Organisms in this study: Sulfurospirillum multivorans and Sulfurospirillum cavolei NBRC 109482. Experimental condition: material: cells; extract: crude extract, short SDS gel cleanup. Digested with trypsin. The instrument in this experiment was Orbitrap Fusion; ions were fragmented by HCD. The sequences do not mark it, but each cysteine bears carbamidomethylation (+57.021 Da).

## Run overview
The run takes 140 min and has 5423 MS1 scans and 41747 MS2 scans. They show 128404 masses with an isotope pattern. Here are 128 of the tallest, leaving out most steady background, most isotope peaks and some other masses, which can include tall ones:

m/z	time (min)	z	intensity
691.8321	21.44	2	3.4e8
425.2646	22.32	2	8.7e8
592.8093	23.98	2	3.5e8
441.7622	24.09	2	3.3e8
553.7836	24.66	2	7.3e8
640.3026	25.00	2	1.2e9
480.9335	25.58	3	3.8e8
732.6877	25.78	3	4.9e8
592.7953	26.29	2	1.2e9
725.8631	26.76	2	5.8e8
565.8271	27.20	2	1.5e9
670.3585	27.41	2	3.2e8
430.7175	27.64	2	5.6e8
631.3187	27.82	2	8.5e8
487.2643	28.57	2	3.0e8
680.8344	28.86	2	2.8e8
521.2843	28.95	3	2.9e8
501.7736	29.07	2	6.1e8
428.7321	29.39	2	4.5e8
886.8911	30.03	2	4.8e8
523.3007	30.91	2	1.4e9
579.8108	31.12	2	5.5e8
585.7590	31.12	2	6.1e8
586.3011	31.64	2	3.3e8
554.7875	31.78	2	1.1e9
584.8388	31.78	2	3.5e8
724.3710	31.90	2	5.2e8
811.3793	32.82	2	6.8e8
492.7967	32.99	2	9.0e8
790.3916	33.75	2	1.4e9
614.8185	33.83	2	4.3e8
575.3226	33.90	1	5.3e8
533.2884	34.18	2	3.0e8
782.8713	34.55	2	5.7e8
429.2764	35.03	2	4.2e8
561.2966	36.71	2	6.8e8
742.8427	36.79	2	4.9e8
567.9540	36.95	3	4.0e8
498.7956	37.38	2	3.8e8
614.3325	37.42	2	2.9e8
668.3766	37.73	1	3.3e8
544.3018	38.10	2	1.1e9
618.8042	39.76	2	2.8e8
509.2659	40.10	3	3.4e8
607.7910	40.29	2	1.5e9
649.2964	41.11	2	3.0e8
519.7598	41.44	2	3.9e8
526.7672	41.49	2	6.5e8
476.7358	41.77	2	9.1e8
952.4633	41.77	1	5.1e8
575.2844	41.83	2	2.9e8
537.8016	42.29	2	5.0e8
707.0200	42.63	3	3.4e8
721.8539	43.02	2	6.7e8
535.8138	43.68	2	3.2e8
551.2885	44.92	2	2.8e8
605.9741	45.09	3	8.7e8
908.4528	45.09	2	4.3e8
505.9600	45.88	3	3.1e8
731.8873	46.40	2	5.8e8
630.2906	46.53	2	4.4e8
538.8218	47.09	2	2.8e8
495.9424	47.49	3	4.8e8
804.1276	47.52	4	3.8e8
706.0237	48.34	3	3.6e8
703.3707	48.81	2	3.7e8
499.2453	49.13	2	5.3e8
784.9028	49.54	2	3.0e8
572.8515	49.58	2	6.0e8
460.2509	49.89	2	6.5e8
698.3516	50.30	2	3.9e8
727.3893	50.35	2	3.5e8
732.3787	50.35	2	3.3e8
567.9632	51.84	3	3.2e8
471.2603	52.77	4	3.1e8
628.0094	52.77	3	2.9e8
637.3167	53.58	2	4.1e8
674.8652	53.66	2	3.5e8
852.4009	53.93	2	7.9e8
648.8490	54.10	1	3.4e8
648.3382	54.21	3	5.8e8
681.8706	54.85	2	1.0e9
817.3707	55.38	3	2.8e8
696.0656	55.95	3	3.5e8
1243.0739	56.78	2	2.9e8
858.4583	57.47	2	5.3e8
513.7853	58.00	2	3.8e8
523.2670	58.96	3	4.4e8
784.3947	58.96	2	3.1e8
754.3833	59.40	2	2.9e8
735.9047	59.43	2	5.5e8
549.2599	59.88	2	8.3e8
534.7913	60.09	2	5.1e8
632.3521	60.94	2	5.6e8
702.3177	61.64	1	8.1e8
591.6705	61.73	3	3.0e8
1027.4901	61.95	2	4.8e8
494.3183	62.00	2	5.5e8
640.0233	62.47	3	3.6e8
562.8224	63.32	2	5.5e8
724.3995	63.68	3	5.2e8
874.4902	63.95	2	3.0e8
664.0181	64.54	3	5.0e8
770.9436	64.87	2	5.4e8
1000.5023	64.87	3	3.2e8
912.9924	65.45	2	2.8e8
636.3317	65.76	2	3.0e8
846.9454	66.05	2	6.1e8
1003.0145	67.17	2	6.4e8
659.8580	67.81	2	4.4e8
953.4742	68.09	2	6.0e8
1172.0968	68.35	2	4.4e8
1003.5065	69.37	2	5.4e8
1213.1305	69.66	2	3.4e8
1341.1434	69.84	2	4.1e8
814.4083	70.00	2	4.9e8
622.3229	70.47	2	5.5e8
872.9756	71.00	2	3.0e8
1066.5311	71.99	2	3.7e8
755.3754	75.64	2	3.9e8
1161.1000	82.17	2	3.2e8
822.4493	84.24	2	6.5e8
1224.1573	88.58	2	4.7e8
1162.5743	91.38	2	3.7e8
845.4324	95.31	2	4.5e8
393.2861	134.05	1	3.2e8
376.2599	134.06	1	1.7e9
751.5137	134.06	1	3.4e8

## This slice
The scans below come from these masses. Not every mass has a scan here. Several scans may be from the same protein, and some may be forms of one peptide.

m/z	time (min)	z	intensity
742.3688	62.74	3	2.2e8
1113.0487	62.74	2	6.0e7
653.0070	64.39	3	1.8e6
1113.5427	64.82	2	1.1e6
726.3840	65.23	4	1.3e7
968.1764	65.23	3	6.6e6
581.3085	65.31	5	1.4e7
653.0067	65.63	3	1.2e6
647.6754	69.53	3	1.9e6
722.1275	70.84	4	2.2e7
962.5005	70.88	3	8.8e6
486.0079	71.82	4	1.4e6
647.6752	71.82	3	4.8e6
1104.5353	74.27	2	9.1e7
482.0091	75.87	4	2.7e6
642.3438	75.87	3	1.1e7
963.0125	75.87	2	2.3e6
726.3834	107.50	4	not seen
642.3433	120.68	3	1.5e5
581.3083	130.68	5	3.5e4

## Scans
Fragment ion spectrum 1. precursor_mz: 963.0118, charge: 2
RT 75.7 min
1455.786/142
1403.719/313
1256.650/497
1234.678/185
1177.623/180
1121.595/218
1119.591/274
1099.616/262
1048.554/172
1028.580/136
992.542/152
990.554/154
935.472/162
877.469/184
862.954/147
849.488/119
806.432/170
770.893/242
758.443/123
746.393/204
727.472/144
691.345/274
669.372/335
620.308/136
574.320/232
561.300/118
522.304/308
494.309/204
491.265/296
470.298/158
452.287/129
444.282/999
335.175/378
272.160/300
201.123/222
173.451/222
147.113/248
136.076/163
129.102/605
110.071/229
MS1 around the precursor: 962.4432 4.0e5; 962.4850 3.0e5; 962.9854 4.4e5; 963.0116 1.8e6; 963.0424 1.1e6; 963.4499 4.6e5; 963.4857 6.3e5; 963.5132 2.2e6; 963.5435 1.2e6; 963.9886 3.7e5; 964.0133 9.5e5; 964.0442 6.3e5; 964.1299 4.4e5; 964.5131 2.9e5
Rank 1: SIALHFHALMIAEGVGMK
Estimated probability: 0.99
Fragment ions: 147.113: y1 | 335.175: y3 | 491.265: y5 | 620.308: y6 | 691.345: y7 | 935.472: y9 | 1048.554: y10 | 1119.591: y11 | 1256.650: y12 | 1403.719: y13 | 770.893: y14++ | 862.954: y16++ | 201.123: b2 | 272.160: b3 | 522.304: b5 | 669.372: b6 | 806.432: b7 | 877.469: b8 | 990.554: b9 | 1121.595: b10 | 561.300: b10++ | 1234.678: b11 | 746.393: b14++ | 129.102: y1-H2O | 494.309: a5 | 110.071: H immonium
Probable second peptide in the scan: YDLNELNAAYAIGQLEK/2 at m/z 962.99, with 574.320: y5 | 758.443: y7 | 992.542: y9 | 1177.623: y11

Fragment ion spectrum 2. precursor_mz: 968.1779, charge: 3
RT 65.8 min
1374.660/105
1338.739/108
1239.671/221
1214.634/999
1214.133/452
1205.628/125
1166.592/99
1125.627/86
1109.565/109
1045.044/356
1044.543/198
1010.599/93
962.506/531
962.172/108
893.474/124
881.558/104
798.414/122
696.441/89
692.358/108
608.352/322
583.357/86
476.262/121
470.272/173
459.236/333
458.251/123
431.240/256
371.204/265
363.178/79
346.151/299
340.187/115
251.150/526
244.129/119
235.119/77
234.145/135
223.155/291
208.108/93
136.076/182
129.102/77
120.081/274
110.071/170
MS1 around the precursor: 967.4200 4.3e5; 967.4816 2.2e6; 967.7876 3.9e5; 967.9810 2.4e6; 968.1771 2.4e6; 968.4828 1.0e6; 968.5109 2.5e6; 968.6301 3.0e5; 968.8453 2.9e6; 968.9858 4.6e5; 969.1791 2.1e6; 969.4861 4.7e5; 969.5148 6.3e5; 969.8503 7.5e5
Rank 1: QPHLPLEPDVGFAYVNDEGKLIVHSK
Estimated probability: 0.99
Fragment ions: 234.145: y2 | 371.204: y3 | 470.272: y4 | 583.357: y5 | 696.441: y6 | 881.558: y8 | 1010.599: y9 | 1125.627: y10 | 1239.671: y11 | 1338.739: y12 | 1044.543: y19++ | 1214.133: y22++ | 363.178: b3 | 476.262: b4 | 129.102: y1-H2O | 1205.628: y22-NH3++ | 208.108: b2-H2O | 346.151: b3-NH3 | 458.251: b4-H2O | 459.236: b4-NH3 | 798.414: b7-NH3 | 1109.565: b10-NH3 | 1166.592: b11-NH3 | 692.358: b13-H2O++ | 962.172: prec-H2O+++ | 962.506: prec-NH3+++ | 223.155: int HL-CO | 235.119: int PH | 251.150: int HL | 340.187: int PLE | 110.071: H immonium | 120.081: F immonium | 136.076: Y immonium | 1045.044: y19++ isotope | 1214.634: y22++ isotope

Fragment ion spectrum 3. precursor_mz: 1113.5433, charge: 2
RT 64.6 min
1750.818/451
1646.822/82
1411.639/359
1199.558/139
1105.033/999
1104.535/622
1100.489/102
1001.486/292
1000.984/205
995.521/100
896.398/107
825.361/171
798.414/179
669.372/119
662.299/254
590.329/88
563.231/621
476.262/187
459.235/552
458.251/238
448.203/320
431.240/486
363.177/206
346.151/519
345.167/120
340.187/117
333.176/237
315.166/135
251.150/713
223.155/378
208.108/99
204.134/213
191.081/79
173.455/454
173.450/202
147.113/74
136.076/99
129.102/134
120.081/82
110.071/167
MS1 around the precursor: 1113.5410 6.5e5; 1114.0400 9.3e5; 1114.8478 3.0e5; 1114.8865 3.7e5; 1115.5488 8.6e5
Against scan 2, this peptide measures about 676.44 Da lighter. The peaks in common include scan 2's b3 and b4. Shifted by that mass: scan 2's y11 to 563.231 (y5 here), y12 to 662.299 (y6 here).
Rank 1: QPHLPLEPDVGFAYVN(deam)DEGK
Estimated probability: 0.99
Fragment ions: 147.113: y1 | 204.134: y2 | 333.176: y3 | 448.203: y4 | 563.231: y5 | 662.299: y6 | 825.361: y7 | 896.398: y8 | 1100.489: y10 | 1199.558: y11 | 1411.639: y13 | 1750.818: y16 | 1000.984: y18++ | 363.177: b3 | 476.262: b4 | 129.102: y1-H2O | 315.166: y3-H2O | 208.108: b2-H2O | 345.167: b3-H2O | 346.151: b3-NH3 | 458.251: b4-H2O | 459.235: b4-NH3 | 669.372: b6-NH3 | 798.414: b7-NH3 | 1646.822: b15-NH3 | 1104.535: prec-H2O++ | 1105.033: prec-NH3++ | 223.155: int HL-CO | 251.150: int HL | 340.187: int PLE | 110.071: H immonium | 120.081: F immonium | 136.076: Y immonium | 1001.486: y18++ isotope

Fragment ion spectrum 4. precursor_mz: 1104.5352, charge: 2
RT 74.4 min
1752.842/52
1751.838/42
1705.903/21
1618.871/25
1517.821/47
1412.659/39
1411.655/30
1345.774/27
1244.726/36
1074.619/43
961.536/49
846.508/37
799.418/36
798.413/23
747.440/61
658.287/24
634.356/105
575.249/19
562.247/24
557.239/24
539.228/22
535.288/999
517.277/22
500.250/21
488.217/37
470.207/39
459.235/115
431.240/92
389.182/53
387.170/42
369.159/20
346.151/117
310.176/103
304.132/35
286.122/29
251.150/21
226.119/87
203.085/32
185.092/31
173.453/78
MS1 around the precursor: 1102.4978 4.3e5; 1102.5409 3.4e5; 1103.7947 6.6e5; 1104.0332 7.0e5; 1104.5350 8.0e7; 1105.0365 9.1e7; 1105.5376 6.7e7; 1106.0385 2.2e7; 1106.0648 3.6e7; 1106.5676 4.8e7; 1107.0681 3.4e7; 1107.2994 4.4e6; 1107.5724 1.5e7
Rank 1: (pyro)-QPHLPLEPDVGFAYVNDEGK
Estimated probability: 0.60
Fragment ions: 562.247: y5 | 346.151: b3 | 459.235: b4 | 798.413: b7 | 431.240: a4

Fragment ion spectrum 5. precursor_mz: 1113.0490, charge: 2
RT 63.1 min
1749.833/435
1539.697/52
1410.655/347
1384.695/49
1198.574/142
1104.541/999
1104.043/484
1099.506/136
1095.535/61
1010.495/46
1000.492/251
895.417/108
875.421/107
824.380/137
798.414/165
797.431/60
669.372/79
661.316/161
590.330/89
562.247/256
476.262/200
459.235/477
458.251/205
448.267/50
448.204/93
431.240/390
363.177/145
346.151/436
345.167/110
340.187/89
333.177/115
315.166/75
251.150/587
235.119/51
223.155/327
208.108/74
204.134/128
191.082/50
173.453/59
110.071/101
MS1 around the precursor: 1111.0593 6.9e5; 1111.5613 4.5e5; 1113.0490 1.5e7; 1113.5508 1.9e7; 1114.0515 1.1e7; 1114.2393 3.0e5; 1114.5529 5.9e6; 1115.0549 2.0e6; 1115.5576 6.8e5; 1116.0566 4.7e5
Relative to scan 3, this peptide measures about 0.99 Da lighter. Shared peaks include scan 3's b3, b4, y2, y3 and y4. Shifted by that mass: that scan's y5 to 562.247, y6 to 661.316, y7 to 824.380, y8 to 895.417, y10 to 1099.506.
Rank 1: QPHLPLEPDVGFAYVNDEGK
Estimated probability: 0.99
Fragment ions: 204.134: y2 | 333.177: y3 | 448.204: y4 | 562.247: y5 | 661.316: y6 | 824.380: y7 | 895.417: y8 | 1099.506: y10 | 1198.574: y11 | 1410.655: y13 | 1539.697: y14 | 1749.833: y16 | 875.421: y16++ | 1000.492: y18++ | 363.177: b3 | 476.262: b4 | 315.166: y3-H2O | 208.108: b2-H2O | 345.167: b3-H2O | 346.151: b3-NH3 | 458.251: b4-H2O | 459.235: b4-NH3 | 669.372: b6-NH3 | 797.431: b7-H2O | 798.414: b7-NH3 | 1010.495: b9-NH3 | 1384.695: b13-NH3 | 448.267: a4 | 1104.043: prec-H2O++ | 1104.541: prec-NH3++ | 223.155: int HL-CO | 235.119: int PH | 251.150: int HL | 340.187: int PLE | 110.071: H immonium

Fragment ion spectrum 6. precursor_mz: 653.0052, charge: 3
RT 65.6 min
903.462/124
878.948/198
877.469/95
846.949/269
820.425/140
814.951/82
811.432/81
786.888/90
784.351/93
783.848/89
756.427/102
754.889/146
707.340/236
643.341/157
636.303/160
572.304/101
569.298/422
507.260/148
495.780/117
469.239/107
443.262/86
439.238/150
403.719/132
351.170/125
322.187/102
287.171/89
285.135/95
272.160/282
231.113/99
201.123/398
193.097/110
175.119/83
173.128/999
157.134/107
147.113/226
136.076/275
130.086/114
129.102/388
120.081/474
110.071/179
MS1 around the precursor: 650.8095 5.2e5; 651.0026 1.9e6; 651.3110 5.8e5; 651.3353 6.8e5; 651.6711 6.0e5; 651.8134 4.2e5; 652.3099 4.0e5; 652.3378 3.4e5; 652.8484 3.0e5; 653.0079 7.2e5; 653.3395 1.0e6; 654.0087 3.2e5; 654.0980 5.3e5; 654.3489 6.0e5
Compared with scan 1, this peptide measures about 31.98 Da heavier. Recurring here: that scan's b2, b3, b8 and y1. Shifted by that mass, divided by the ion's charge: scan 1's y14++ to 786.888, y16++ to 878.948.
Rank 1: SIALHFHALM(ox)IAEGVGM(ox)K
Estimated probability: 0.99
Fragment ions: 147.113: y1 | 351.170: y3 | 507.260: y5 | 636.303: y6 | 707.340: y7 | 820.425: y8 | 786.888: y14++ | 878.948: y16++ | 201.123: b2 | 272.160: b3 | 403.719: b7++ | 877.469: b8 | 439.238: b8++ | 495.780: b9++ | 569.298: b10++ | 129.102: y1-H2O | 130.086: y1-NH3 | 287.171: y3-CH4SO | 443.262: y5-CH4SO | 572.304: y6-CH4SO | 643.341: y7-CH4SO | 756.427: y8-CH4SO | 903.462: y9-CH4SO | 754.889: y14-CH4SO++ | 846.949: y16-CH4SO++ | 173.128: a2 | 285.135: int HF | 322.187: int ALH | 110.071: H immonium | 120.081: F immonium

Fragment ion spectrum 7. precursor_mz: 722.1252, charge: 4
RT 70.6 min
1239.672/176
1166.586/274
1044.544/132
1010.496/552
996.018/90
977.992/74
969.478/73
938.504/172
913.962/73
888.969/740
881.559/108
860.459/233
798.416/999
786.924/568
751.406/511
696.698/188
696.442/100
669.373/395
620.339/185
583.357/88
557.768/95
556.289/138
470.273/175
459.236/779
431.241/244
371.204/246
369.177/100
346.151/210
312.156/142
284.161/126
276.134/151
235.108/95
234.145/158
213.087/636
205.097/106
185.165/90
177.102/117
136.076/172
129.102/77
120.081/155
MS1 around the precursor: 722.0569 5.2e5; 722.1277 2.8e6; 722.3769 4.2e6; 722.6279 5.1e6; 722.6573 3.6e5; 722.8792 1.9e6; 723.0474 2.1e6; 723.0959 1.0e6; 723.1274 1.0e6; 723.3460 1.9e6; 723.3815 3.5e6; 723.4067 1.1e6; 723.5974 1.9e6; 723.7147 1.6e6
Compared with scan 2, this peptide measures about 17.04 Da lighter. The peaks in common include scan 2's y2, y3, y4, y5, y6, y8, y11 and y19++.
Rank 1: (pyro)-QPHLPLEPDVGFAYVNDEGKLIVHSK
Estimated probability: 0.99
Fragment ions: 234.145: y2 | 371.204: y3 | 470.273: y4 | 583.357: y5 | 696.442: y6 | 881.559: y8 | 1239.672: y11 | 620.339: y11++ | 751.406: y13++ | 786.924: y14++ | 860.459: y15++ | 888.969: y16++ | 938.504: y17++ | 996.018: y18++ | 1044.544: y19++ | 696.698: y19+++ | 346.151: b3 | 459.236: b4 | 556.289: b5 | 669.373: b6 | 798.416: b7 | 1010.496: b9 | 1166.586: b11 | 129.102: y1-H2O | 177.102: y3-H2O++ | 431.241: a4 | 205.097: int GF | 213.087: int PD | 235.108: int AY | 276.134: int GFA | 312.156: int PDV | 369.177: int PDVG | 120.081: F immonium | 136.076: Y immonium

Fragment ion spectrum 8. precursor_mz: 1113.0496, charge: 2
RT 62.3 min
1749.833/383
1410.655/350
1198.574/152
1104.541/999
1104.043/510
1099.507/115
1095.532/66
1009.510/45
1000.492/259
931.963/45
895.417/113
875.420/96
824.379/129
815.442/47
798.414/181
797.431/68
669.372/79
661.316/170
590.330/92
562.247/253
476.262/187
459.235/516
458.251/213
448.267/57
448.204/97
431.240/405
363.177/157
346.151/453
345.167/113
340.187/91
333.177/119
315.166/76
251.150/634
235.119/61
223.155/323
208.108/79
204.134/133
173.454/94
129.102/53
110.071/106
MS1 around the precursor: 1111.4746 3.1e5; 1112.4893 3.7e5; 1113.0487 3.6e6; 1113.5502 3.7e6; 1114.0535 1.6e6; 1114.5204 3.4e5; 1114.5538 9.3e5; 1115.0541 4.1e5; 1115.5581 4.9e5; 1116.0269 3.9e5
The same precursor as scan 5. The peaks in common include scan 5's y7, y8, y10, y11, y13, y16, y16++ and y18++.
Rank 1: QPHLPLEPDVGFAYVNDEGK
Estimated probability: 0.99
Fragment ions: 204.134: y2 | 333.177: y3 | 448.204: y4 | 562.247: y5 | 661.316: y6 | 824.379: y7 | 895.417: y8 | 1099.507: y10 | 1198.574: y11 | 1410.655: y13 | 1749.833: y16 | 875.420: y16++ | 931.963: y17++ | 1000.492: y18++ | 363.177: b3 | 476.262: b4 | 815.442: b7 | 129.102: y1-H2O | 315.166: y3-H2O | 208.108: b2-H2O | 345.167: b3-H2O | 346.151: b3-NH3 | 458.251: b4-H2O | 459.235: b4-NH3 | 669.372: b6-NH3 | 797.431: b7-H2O | 798.414: b7-NH3 | 1009.510: b9-H2O | 448.267: a4 | 1104.043: prec-H2O++ | 1104.541: prec-NH3++ | 223.155: int HL-CO | 235.119: int PH | 251.150: int HL | 340.187: int PLE | 110.071: H immonium

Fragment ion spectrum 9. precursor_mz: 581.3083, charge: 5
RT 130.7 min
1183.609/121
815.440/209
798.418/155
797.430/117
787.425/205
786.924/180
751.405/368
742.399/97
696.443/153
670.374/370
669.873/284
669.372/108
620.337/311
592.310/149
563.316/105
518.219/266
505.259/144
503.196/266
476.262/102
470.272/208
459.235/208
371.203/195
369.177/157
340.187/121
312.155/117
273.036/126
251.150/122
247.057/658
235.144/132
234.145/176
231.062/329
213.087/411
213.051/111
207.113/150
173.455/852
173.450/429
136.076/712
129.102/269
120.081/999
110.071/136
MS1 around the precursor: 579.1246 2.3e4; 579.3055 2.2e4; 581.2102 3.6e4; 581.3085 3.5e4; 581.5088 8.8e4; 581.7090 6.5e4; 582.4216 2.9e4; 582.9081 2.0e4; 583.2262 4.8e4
Same neutral mass as scan 2, in a different charge state, but 65 min later. The peaks in common include scan 2's b4, y2, y3, y4 and y6.
Rank 1: QPHLPLEPDVGFAYVNDEGKLIVHSK
Estimated probability: 0.90
Fragment ions: 234.145: y2 | 371.203: y3 | 470.272: y4 | 696.443: y6 | 563.316: y10++ | 620.337: y11++ | 669.873: y12++ | 751.405: y13++ | 786.924: y14++ | 476.262: b4 | 815.440: b7 | 1183.609: b11 | 592.310: b11++ | 129.102: y1-H2O | 742.399: y13-H2O++ | 459.235: b4-NH3 | 669.372: b6-NH3 | 797.430: b7-H2O | 798.418: b7-NH3 | 505.259: b9-H2O++ | 213.087: int PD | 251.150: int HL | 312.155: int PDV | 340.187: int PLE | 369.177: int PDVG | 110.071: H immonium | 120.081: F immonium | 136.076: Y immonium | 670.374: y12++ isotope | 787.425: y14++ isotope

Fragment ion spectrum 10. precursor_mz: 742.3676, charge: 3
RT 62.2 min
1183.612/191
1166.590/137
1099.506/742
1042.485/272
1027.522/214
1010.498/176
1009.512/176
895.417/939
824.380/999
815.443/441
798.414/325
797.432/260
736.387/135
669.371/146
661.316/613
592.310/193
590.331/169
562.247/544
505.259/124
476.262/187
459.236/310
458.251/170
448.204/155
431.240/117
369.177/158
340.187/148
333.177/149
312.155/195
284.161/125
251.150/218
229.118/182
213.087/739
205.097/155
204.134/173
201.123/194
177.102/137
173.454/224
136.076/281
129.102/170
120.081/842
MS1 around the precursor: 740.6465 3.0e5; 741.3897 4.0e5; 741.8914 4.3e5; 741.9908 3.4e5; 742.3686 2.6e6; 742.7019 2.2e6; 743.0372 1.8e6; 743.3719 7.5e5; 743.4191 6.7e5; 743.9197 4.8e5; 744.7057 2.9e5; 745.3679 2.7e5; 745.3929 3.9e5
Same neutral mass as scan 5, in a different charge state. Shared peaks include that scan's y2, y3, y4, y5, y6, y7, y8 and y10.
Rank 1: QPHLPLEPDVGFAYVNDEGK
Estimated probability: 0.99
Fragment ions: 204.134: y2 | 333.177: y3 | 448.204: y4 | 562.247: y5 | 661.316: y6 | 824.380: y7 | 895.417: y8 | 1042.485: y9 | 1099.506: y10 | 476.262: b4 | 815.443: b7 | 1027.522: b9 | 1183.612: b11 | 592.310: b11++ | 129.102: y1-H2O | 458.251: b4-H2O | 459.236: b4-NH3 | 669.371: b6-NH3 | 797.432: b7-H2O | 798.414: b7-NH3 | 1009.512: b9-H2O | 1010.498: b9-NH3 | 505.259: b9-H2O++ | 1166.590: b11-NH3 | 177.102: int GF-CO | 205.097: int GF | 213.087: int PD | 251.150: int HL | 312.155: int PDV | 340.187: int PLE | 369.177: int PDVG | 120.081: F immonium | 136.076: Y immonium

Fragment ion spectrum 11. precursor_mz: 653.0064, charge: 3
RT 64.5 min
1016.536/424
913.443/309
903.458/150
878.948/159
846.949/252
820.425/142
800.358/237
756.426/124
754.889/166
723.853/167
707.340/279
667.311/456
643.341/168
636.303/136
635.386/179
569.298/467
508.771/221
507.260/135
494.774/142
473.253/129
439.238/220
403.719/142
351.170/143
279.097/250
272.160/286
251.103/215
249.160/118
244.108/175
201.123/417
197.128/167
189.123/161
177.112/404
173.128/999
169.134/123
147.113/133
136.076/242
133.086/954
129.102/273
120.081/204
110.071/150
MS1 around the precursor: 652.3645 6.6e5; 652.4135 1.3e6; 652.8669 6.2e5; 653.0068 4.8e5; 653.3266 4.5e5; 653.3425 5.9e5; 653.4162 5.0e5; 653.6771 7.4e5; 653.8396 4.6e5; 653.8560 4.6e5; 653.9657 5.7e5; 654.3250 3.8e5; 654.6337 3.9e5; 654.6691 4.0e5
Same precursor as scan 6. Shared peaks include that scan's b10++, y1, y3, y5, y6, y7, y8 and y16++.
Rank 1: SIALHFHALM(ox)IAEGVGM(ox)K
Estimated probability: 0.99
Fragment ions: 147.113: y1 | 351.170: y3 | 507.260: y5 | 636.303: y6 | 707.340: y7 | 820.425: y8 | 878.948: y16++ | 201.123: b2 | 272.160: b3 | 403.719: b7++ | 439.238: b8++ | 569.298: b10++ | 129.102: y1-H2O | 643.341: y7-CH4SO | 756.426: y8-CH4SO | 903.458: y9-CH4SO | 846.949: y16-CH4SO++ | 173.128: a2 | 110.071: H immonium | 120.081: F immonium

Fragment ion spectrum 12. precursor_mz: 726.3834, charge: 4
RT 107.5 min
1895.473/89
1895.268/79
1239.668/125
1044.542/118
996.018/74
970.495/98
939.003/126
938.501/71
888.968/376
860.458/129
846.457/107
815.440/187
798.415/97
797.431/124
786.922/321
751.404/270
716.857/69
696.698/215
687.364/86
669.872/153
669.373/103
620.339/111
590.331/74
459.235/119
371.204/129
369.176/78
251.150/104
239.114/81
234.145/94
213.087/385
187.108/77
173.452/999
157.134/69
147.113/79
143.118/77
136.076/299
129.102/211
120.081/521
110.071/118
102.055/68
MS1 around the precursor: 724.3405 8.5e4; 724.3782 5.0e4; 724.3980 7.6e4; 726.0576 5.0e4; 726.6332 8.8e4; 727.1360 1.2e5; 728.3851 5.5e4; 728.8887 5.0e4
Same neutral mass as scan 9, in a different charge state, but 23 min earlier. The peaks in common include that scan's b7, y2, y3, y11++, y12++, y13++ and y14++.
Rank 1: QPHLPLEPDVGFAYVNDEGKLIVHSK
Estimated probability: 0.90
Fragment ions: 147.113: y1 | 234.145: y2 | 371.204: y3 | 1239.668: y11 | 620.339: y11++ | 669.872: y12++ | 751.404: y13++ | 786.922: y14++ | 860.458: y15++ | 888.968: y16++ | 938.501: y17++ | 996.018: y18++ | 1044.542: y19++ | 696.698: y19+++ | 815.440: b7 | 129.102: y1-H2O | 459.235: b4-NH3 | 669.373: b6-NH3 | 797.431: b7-H2O | 798.415: b7-NH3 | 213.087: int PD | 251.150: int HL | 369.176: int PDVG | 102.055: E immonium | 110.071: H immonium | 120.081: F immonium | 136.076: Y immonium | 939.003: y17++ isotope

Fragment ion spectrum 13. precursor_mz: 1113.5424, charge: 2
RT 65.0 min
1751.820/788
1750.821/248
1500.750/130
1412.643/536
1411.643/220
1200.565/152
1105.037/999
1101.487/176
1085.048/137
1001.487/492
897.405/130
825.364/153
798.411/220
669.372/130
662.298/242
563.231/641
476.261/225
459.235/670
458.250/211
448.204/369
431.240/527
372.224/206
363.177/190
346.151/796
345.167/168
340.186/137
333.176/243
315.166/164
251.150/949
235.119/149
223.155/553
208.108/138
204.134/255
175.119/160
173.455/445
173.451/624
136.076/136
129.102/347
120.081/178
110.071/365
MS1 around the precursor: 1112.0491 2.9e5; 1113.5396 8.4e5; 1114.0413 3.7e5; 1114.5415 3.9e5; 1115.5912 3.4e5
Same precursor as scan 3 and at about the same time. Recurring here: scan 3's y2, y3, y4, y5, y6, y7, y13 and y16.
Rank 1: QPHLPLEPDVGFAYVN(deam)DEGK
Estimated probability: 0.90
Fragment ions: 204.134: y2 | 333.176: y3 | 448.204: y4 | 563.231: y5 | 662.298: y6 | 825.364: y7 | 1411.643: y13 | 1750.821: y16 | 363.177: b3 | 476.261: b4 | 129.102: y1-H2O | 315.166: y3-H2O | 208.108: b2-H2O | 345.167: b3-H2O | 346.151: b3-NH3 | 458.250: b4-H2O | 459.235: b4-NH3 | 669.372: b6-NH3 | 798.411: b7-NH3 | 223.155: int HL-CO | 235.119: int PH | 251.150: int HL | 340.186: int PLE | 110.071: H immonium | 120.081: F immonium | 136.076: Y immonium

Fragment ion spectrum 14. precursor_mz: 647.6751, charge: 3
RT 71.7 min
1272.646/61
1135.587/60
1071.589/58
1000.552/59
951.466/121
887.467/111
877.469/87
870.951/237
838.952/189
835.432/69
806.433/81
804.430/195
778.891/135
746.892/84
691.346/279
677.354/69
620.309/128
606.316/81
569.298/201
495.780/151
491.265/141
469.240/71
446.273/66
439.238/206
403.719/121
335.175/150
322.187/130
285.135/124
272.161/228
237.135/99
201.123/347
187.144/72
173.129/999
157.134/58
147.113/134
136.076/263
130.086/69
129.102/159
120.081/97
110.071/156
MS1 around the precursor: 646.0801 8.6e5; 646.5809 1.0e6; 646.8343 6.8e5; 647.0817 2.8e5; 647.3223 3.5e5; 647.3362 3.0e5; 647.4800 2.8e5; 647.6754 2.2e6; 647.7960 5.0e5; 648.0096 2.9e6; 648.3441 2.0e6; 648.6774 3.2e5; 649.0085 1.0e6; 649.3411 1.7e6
Compared with scan 6, this peptide measures about 15.99 Da lighter. The peaks in common include scan 6's b2, b3, b7++, b8, b8++, b9++, b10++ and y1. Shifted by that mass: that scan's y3 to 335.175, y5 to 491.265, y6 to 620.309, y7 to 691.346, y8 to 804.430.
Rank 1: SIALHFHALM(ox)IAEGVGMK
Estimated probability: 0.99
Fragment ions: 147.113: y1 | 335.175: y3 | 491.265: y5 | 620.309: y6 | 691.346: y7 | 804.430: y8 | 951.466: y9 | 1135.587: y11 | 1272.646: y12 | 778.891: y14++ | 835.432: y15++ | 870.951: y16++ | 201.123: b2 | 272.161: b3 | 806.433: b7 | 403.719: b7++ | 877.469: b8 | 439.238: b8++ | 495.780: b9++ | 569.298: b10++ | 129.102: y1-H2O | 130.086: y1-NH3 | 887.467: y9-CH4SO | 1000.552: y10-CH4SO | 1071.589: y11-CH4SO | 746.892: y14-CH4SO++ | 838.952: y16-CH4SO++ | 173.129: a2 | 285.135: int HF | 322.187: int ALH | 110.071: H immonium | 120.081: F immonium

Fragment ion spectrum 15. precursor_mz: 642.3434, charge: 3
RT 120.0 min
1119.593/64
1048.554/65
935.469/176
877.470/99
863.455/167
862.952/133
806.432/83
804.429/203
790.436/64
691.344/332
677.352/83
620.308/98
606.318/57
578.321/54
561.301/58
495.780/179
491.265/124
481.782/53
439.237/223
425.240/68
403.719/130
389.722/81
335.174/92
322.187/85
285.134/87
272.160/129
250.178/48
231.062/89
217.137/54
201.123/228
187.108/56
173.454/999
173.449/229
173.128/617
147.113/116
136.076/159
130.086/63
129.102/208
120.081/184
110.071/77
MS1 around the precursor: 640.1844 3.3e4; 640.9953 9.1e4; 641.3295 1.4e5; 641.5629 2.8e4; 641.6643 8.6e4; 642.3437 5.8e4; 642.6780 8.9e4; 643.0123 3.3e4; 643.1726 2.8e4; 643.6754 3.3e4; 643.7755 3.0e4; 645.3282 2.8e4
Same neutral mass as scan 1, in a different charge state, but 44 min later. Shared peaks include that scan's y3, y5, y6, y7, y9, y10, y11 and y16++.
Rank 1: SIALHFHALMIAEGVGMK
Estimated probability: 0.99
Fragment ions: 147.113: y1 | 335.174: y3 | 491.265: y5 | 620.308: y6 | 691.344: y7 | 804.429: y8 | 935.469: y9 | 1048.554: y10 | 1119.593: y11 | 862.952: y16++ | 201.123: b2 | 272.160: b3 | 806.432: b7 | 403.719: b7++ | 877.470: b8 | 439.237: b8++ | 495.780: b9++ | 561.301: b10++ | 129.102: y1-H2O | 130.086: y1-NH3 | 173.128: a2 | 285.134: int HF | 322.187: int ALH | 110.071: H immonium | 120.081: F immonium | 863.455: y16++ isotope

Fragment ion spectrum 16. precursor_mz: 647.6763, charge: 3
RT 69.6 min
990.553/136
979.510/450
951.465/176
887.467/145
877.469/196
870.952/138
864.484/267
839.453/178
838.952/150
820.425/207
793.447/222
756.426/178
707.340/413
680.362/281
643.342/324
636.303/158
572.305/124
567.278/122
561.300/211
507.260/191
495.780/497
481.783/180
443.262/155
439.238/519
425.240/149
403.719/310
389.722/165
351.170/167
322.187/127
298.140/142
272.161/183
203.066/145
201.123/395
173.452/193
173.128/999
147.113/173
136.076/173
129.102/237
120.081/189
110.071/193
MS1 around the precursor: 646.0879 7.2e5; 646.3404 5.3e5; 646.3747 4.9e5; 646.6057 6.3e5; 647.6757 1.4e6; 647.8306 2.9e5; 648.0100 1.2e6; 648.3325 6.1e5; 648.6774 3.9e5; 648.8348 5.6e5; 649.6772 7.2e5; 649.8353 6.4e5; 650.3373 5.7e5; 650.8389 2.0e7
Same precursor as scan 14, but 2 min earlier. A modification may sit on another residue here, which would move the fragments between the two sites. The peaks in common include scan 14's b3, b7++, b8, b8++, b9++, y1, y9 and y16++.
Rank 1: SIALHFHALMIAEGVGM(ox)K
Estimated probability: 0.99
Fragment ions: 147.113: y1 | 351.170: y3 | 507.260: y5 | 636.303: y6 | 707.340: y7 | 820.425: y8 | 951.465: y9 | 870.952: y16++ | 201.123: b2 | 272.161: b3 | 403.719: b7++ | 877.469: b8 | 439.238: b8++ | 990.553: b9 | 495.780: b9++ | 561.300: b10++ | 129.102: y1-H2O | 443.262: y5-CH4SO | 572.305: y6-CH4SO | 643.342: y7-CH4SO | 756.426: y8-CH4SO | 887.467: y9-CH4SO | 838.952: y16-CH4SO++ | 173.128: a2 | 322.187: int ALH | 110.071: H immonium | 120.081: F immonium | 839.453: y16-CH4SO++ isotope

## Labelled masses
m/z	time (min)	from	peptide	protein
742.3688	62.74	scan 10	QPHLPLEPDVGFAYVNDEGK	Aldehyde oxidoreductase (A0AA86AMD8)
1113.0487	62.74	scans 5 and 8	QPHLPLEPDVGFAYVNDEGK	Aldehyde oxidoreductase (A0AA86AMD8)
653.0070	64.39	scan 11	SIALHFHALM(ox)IAEGVGM(ox)K	Aldehyde oxidoreductase (A0AA86AMD8)
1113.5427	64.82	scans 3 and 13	QPHLPLEPDVGFAYVN(deam)DEGK	Aldehyde oxidoreductase (A0AA86AMD8)
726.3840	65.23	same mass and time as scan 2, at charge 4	QPHLPLEPDVGFAYVNDEGKLIVHSK	Aldehyde oxidoreductase (A0AA86AMD8)
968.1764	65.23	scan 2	QPHLPLEPDVGFAYVNDEGKLIVHSK	Aldehyde oxidoreductase (A0AA86AMD8)
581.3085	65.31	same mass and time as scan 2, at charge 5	QPHLPLEPDVGFAYVNDEGKLIVHSK	Aldehyde oxidoreductase (A0AA86AMD8)
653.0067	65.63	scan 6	SIALHFHALM(ox)IAEGVGM(ox)K	Aldehyde oxidoreductase (A0AA86AMD8)
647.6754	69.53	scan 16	SIALHFHALMIAEGVGM(ox)K	Aldehyde oxidoreductase (A0AA86AMD8)
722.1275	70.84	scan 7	(pyro)-QPHLPLEPDVGFAYVNDEGKLIVHSK	Aldehyde oxidoreductase (A0AA86AMD8)
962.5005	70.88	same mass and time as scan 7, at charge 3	(pyro)-QPHLPLEPDVGFAYVNDEGKLIVHSK	Aldehyde oxidoreductase (A0AA86AMD8)
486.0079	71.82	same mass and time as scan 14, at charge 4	SIALHFHALM(ox)IAEGVGMK	Aldehyde oxidoreductase (A0AA86AMD8)
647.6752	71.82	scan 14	SIALHFHALM(ox)IAEGVGMK	Aldehyde oxidoreductase (A0AA86AMD8)
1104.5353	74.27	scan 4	(pyro)-QPHLPLEPDVGFAYVNDEGK (uncertain)	Aldehyde oxidoreductase (A0AA86AMD8), if the peptide is right
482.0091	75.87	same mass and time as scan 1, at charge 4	SIALHFHALMIAEGVGMK	Aldehyde oxidoreductase (A0AA86AMD8)
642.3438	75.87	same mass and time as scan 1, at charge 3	SIALHFHALMIAEGVGMK	Aldehyde oxidoreductase (A0AA86AMD8)
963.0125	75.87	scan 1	SIALHFHALMIAEGVGMK	Aldehyde oxidoreductase (A0AA86AMD8)
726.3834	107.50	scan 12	QPHLPLEPDVGFAYVNDEGKLIVHSK	Aldehyde oxidoreductase (A0AA86AMD8)
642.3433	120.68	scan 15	SIALHFHALMIAEGVGMK	Aldehyde oxidoreductase (A0AA86AMD8)
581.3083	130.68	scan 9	QPHLPLEPDVGFAYVNDEGKLIVHSK	Aldehyde oxidoreductase (A0AA86AMD8)

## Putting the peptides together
- Scans 1, 2, 3, 5, 6, 7, 8, 9, 10, 11, 12, 13, 14, 15 and 16: 3 peptides of Aldehyde oxidoreductase (SMUL_2101, A0AA86AMD8). These scans cover residues 362-405 of its 906 residues. Scan 4 may belong here too.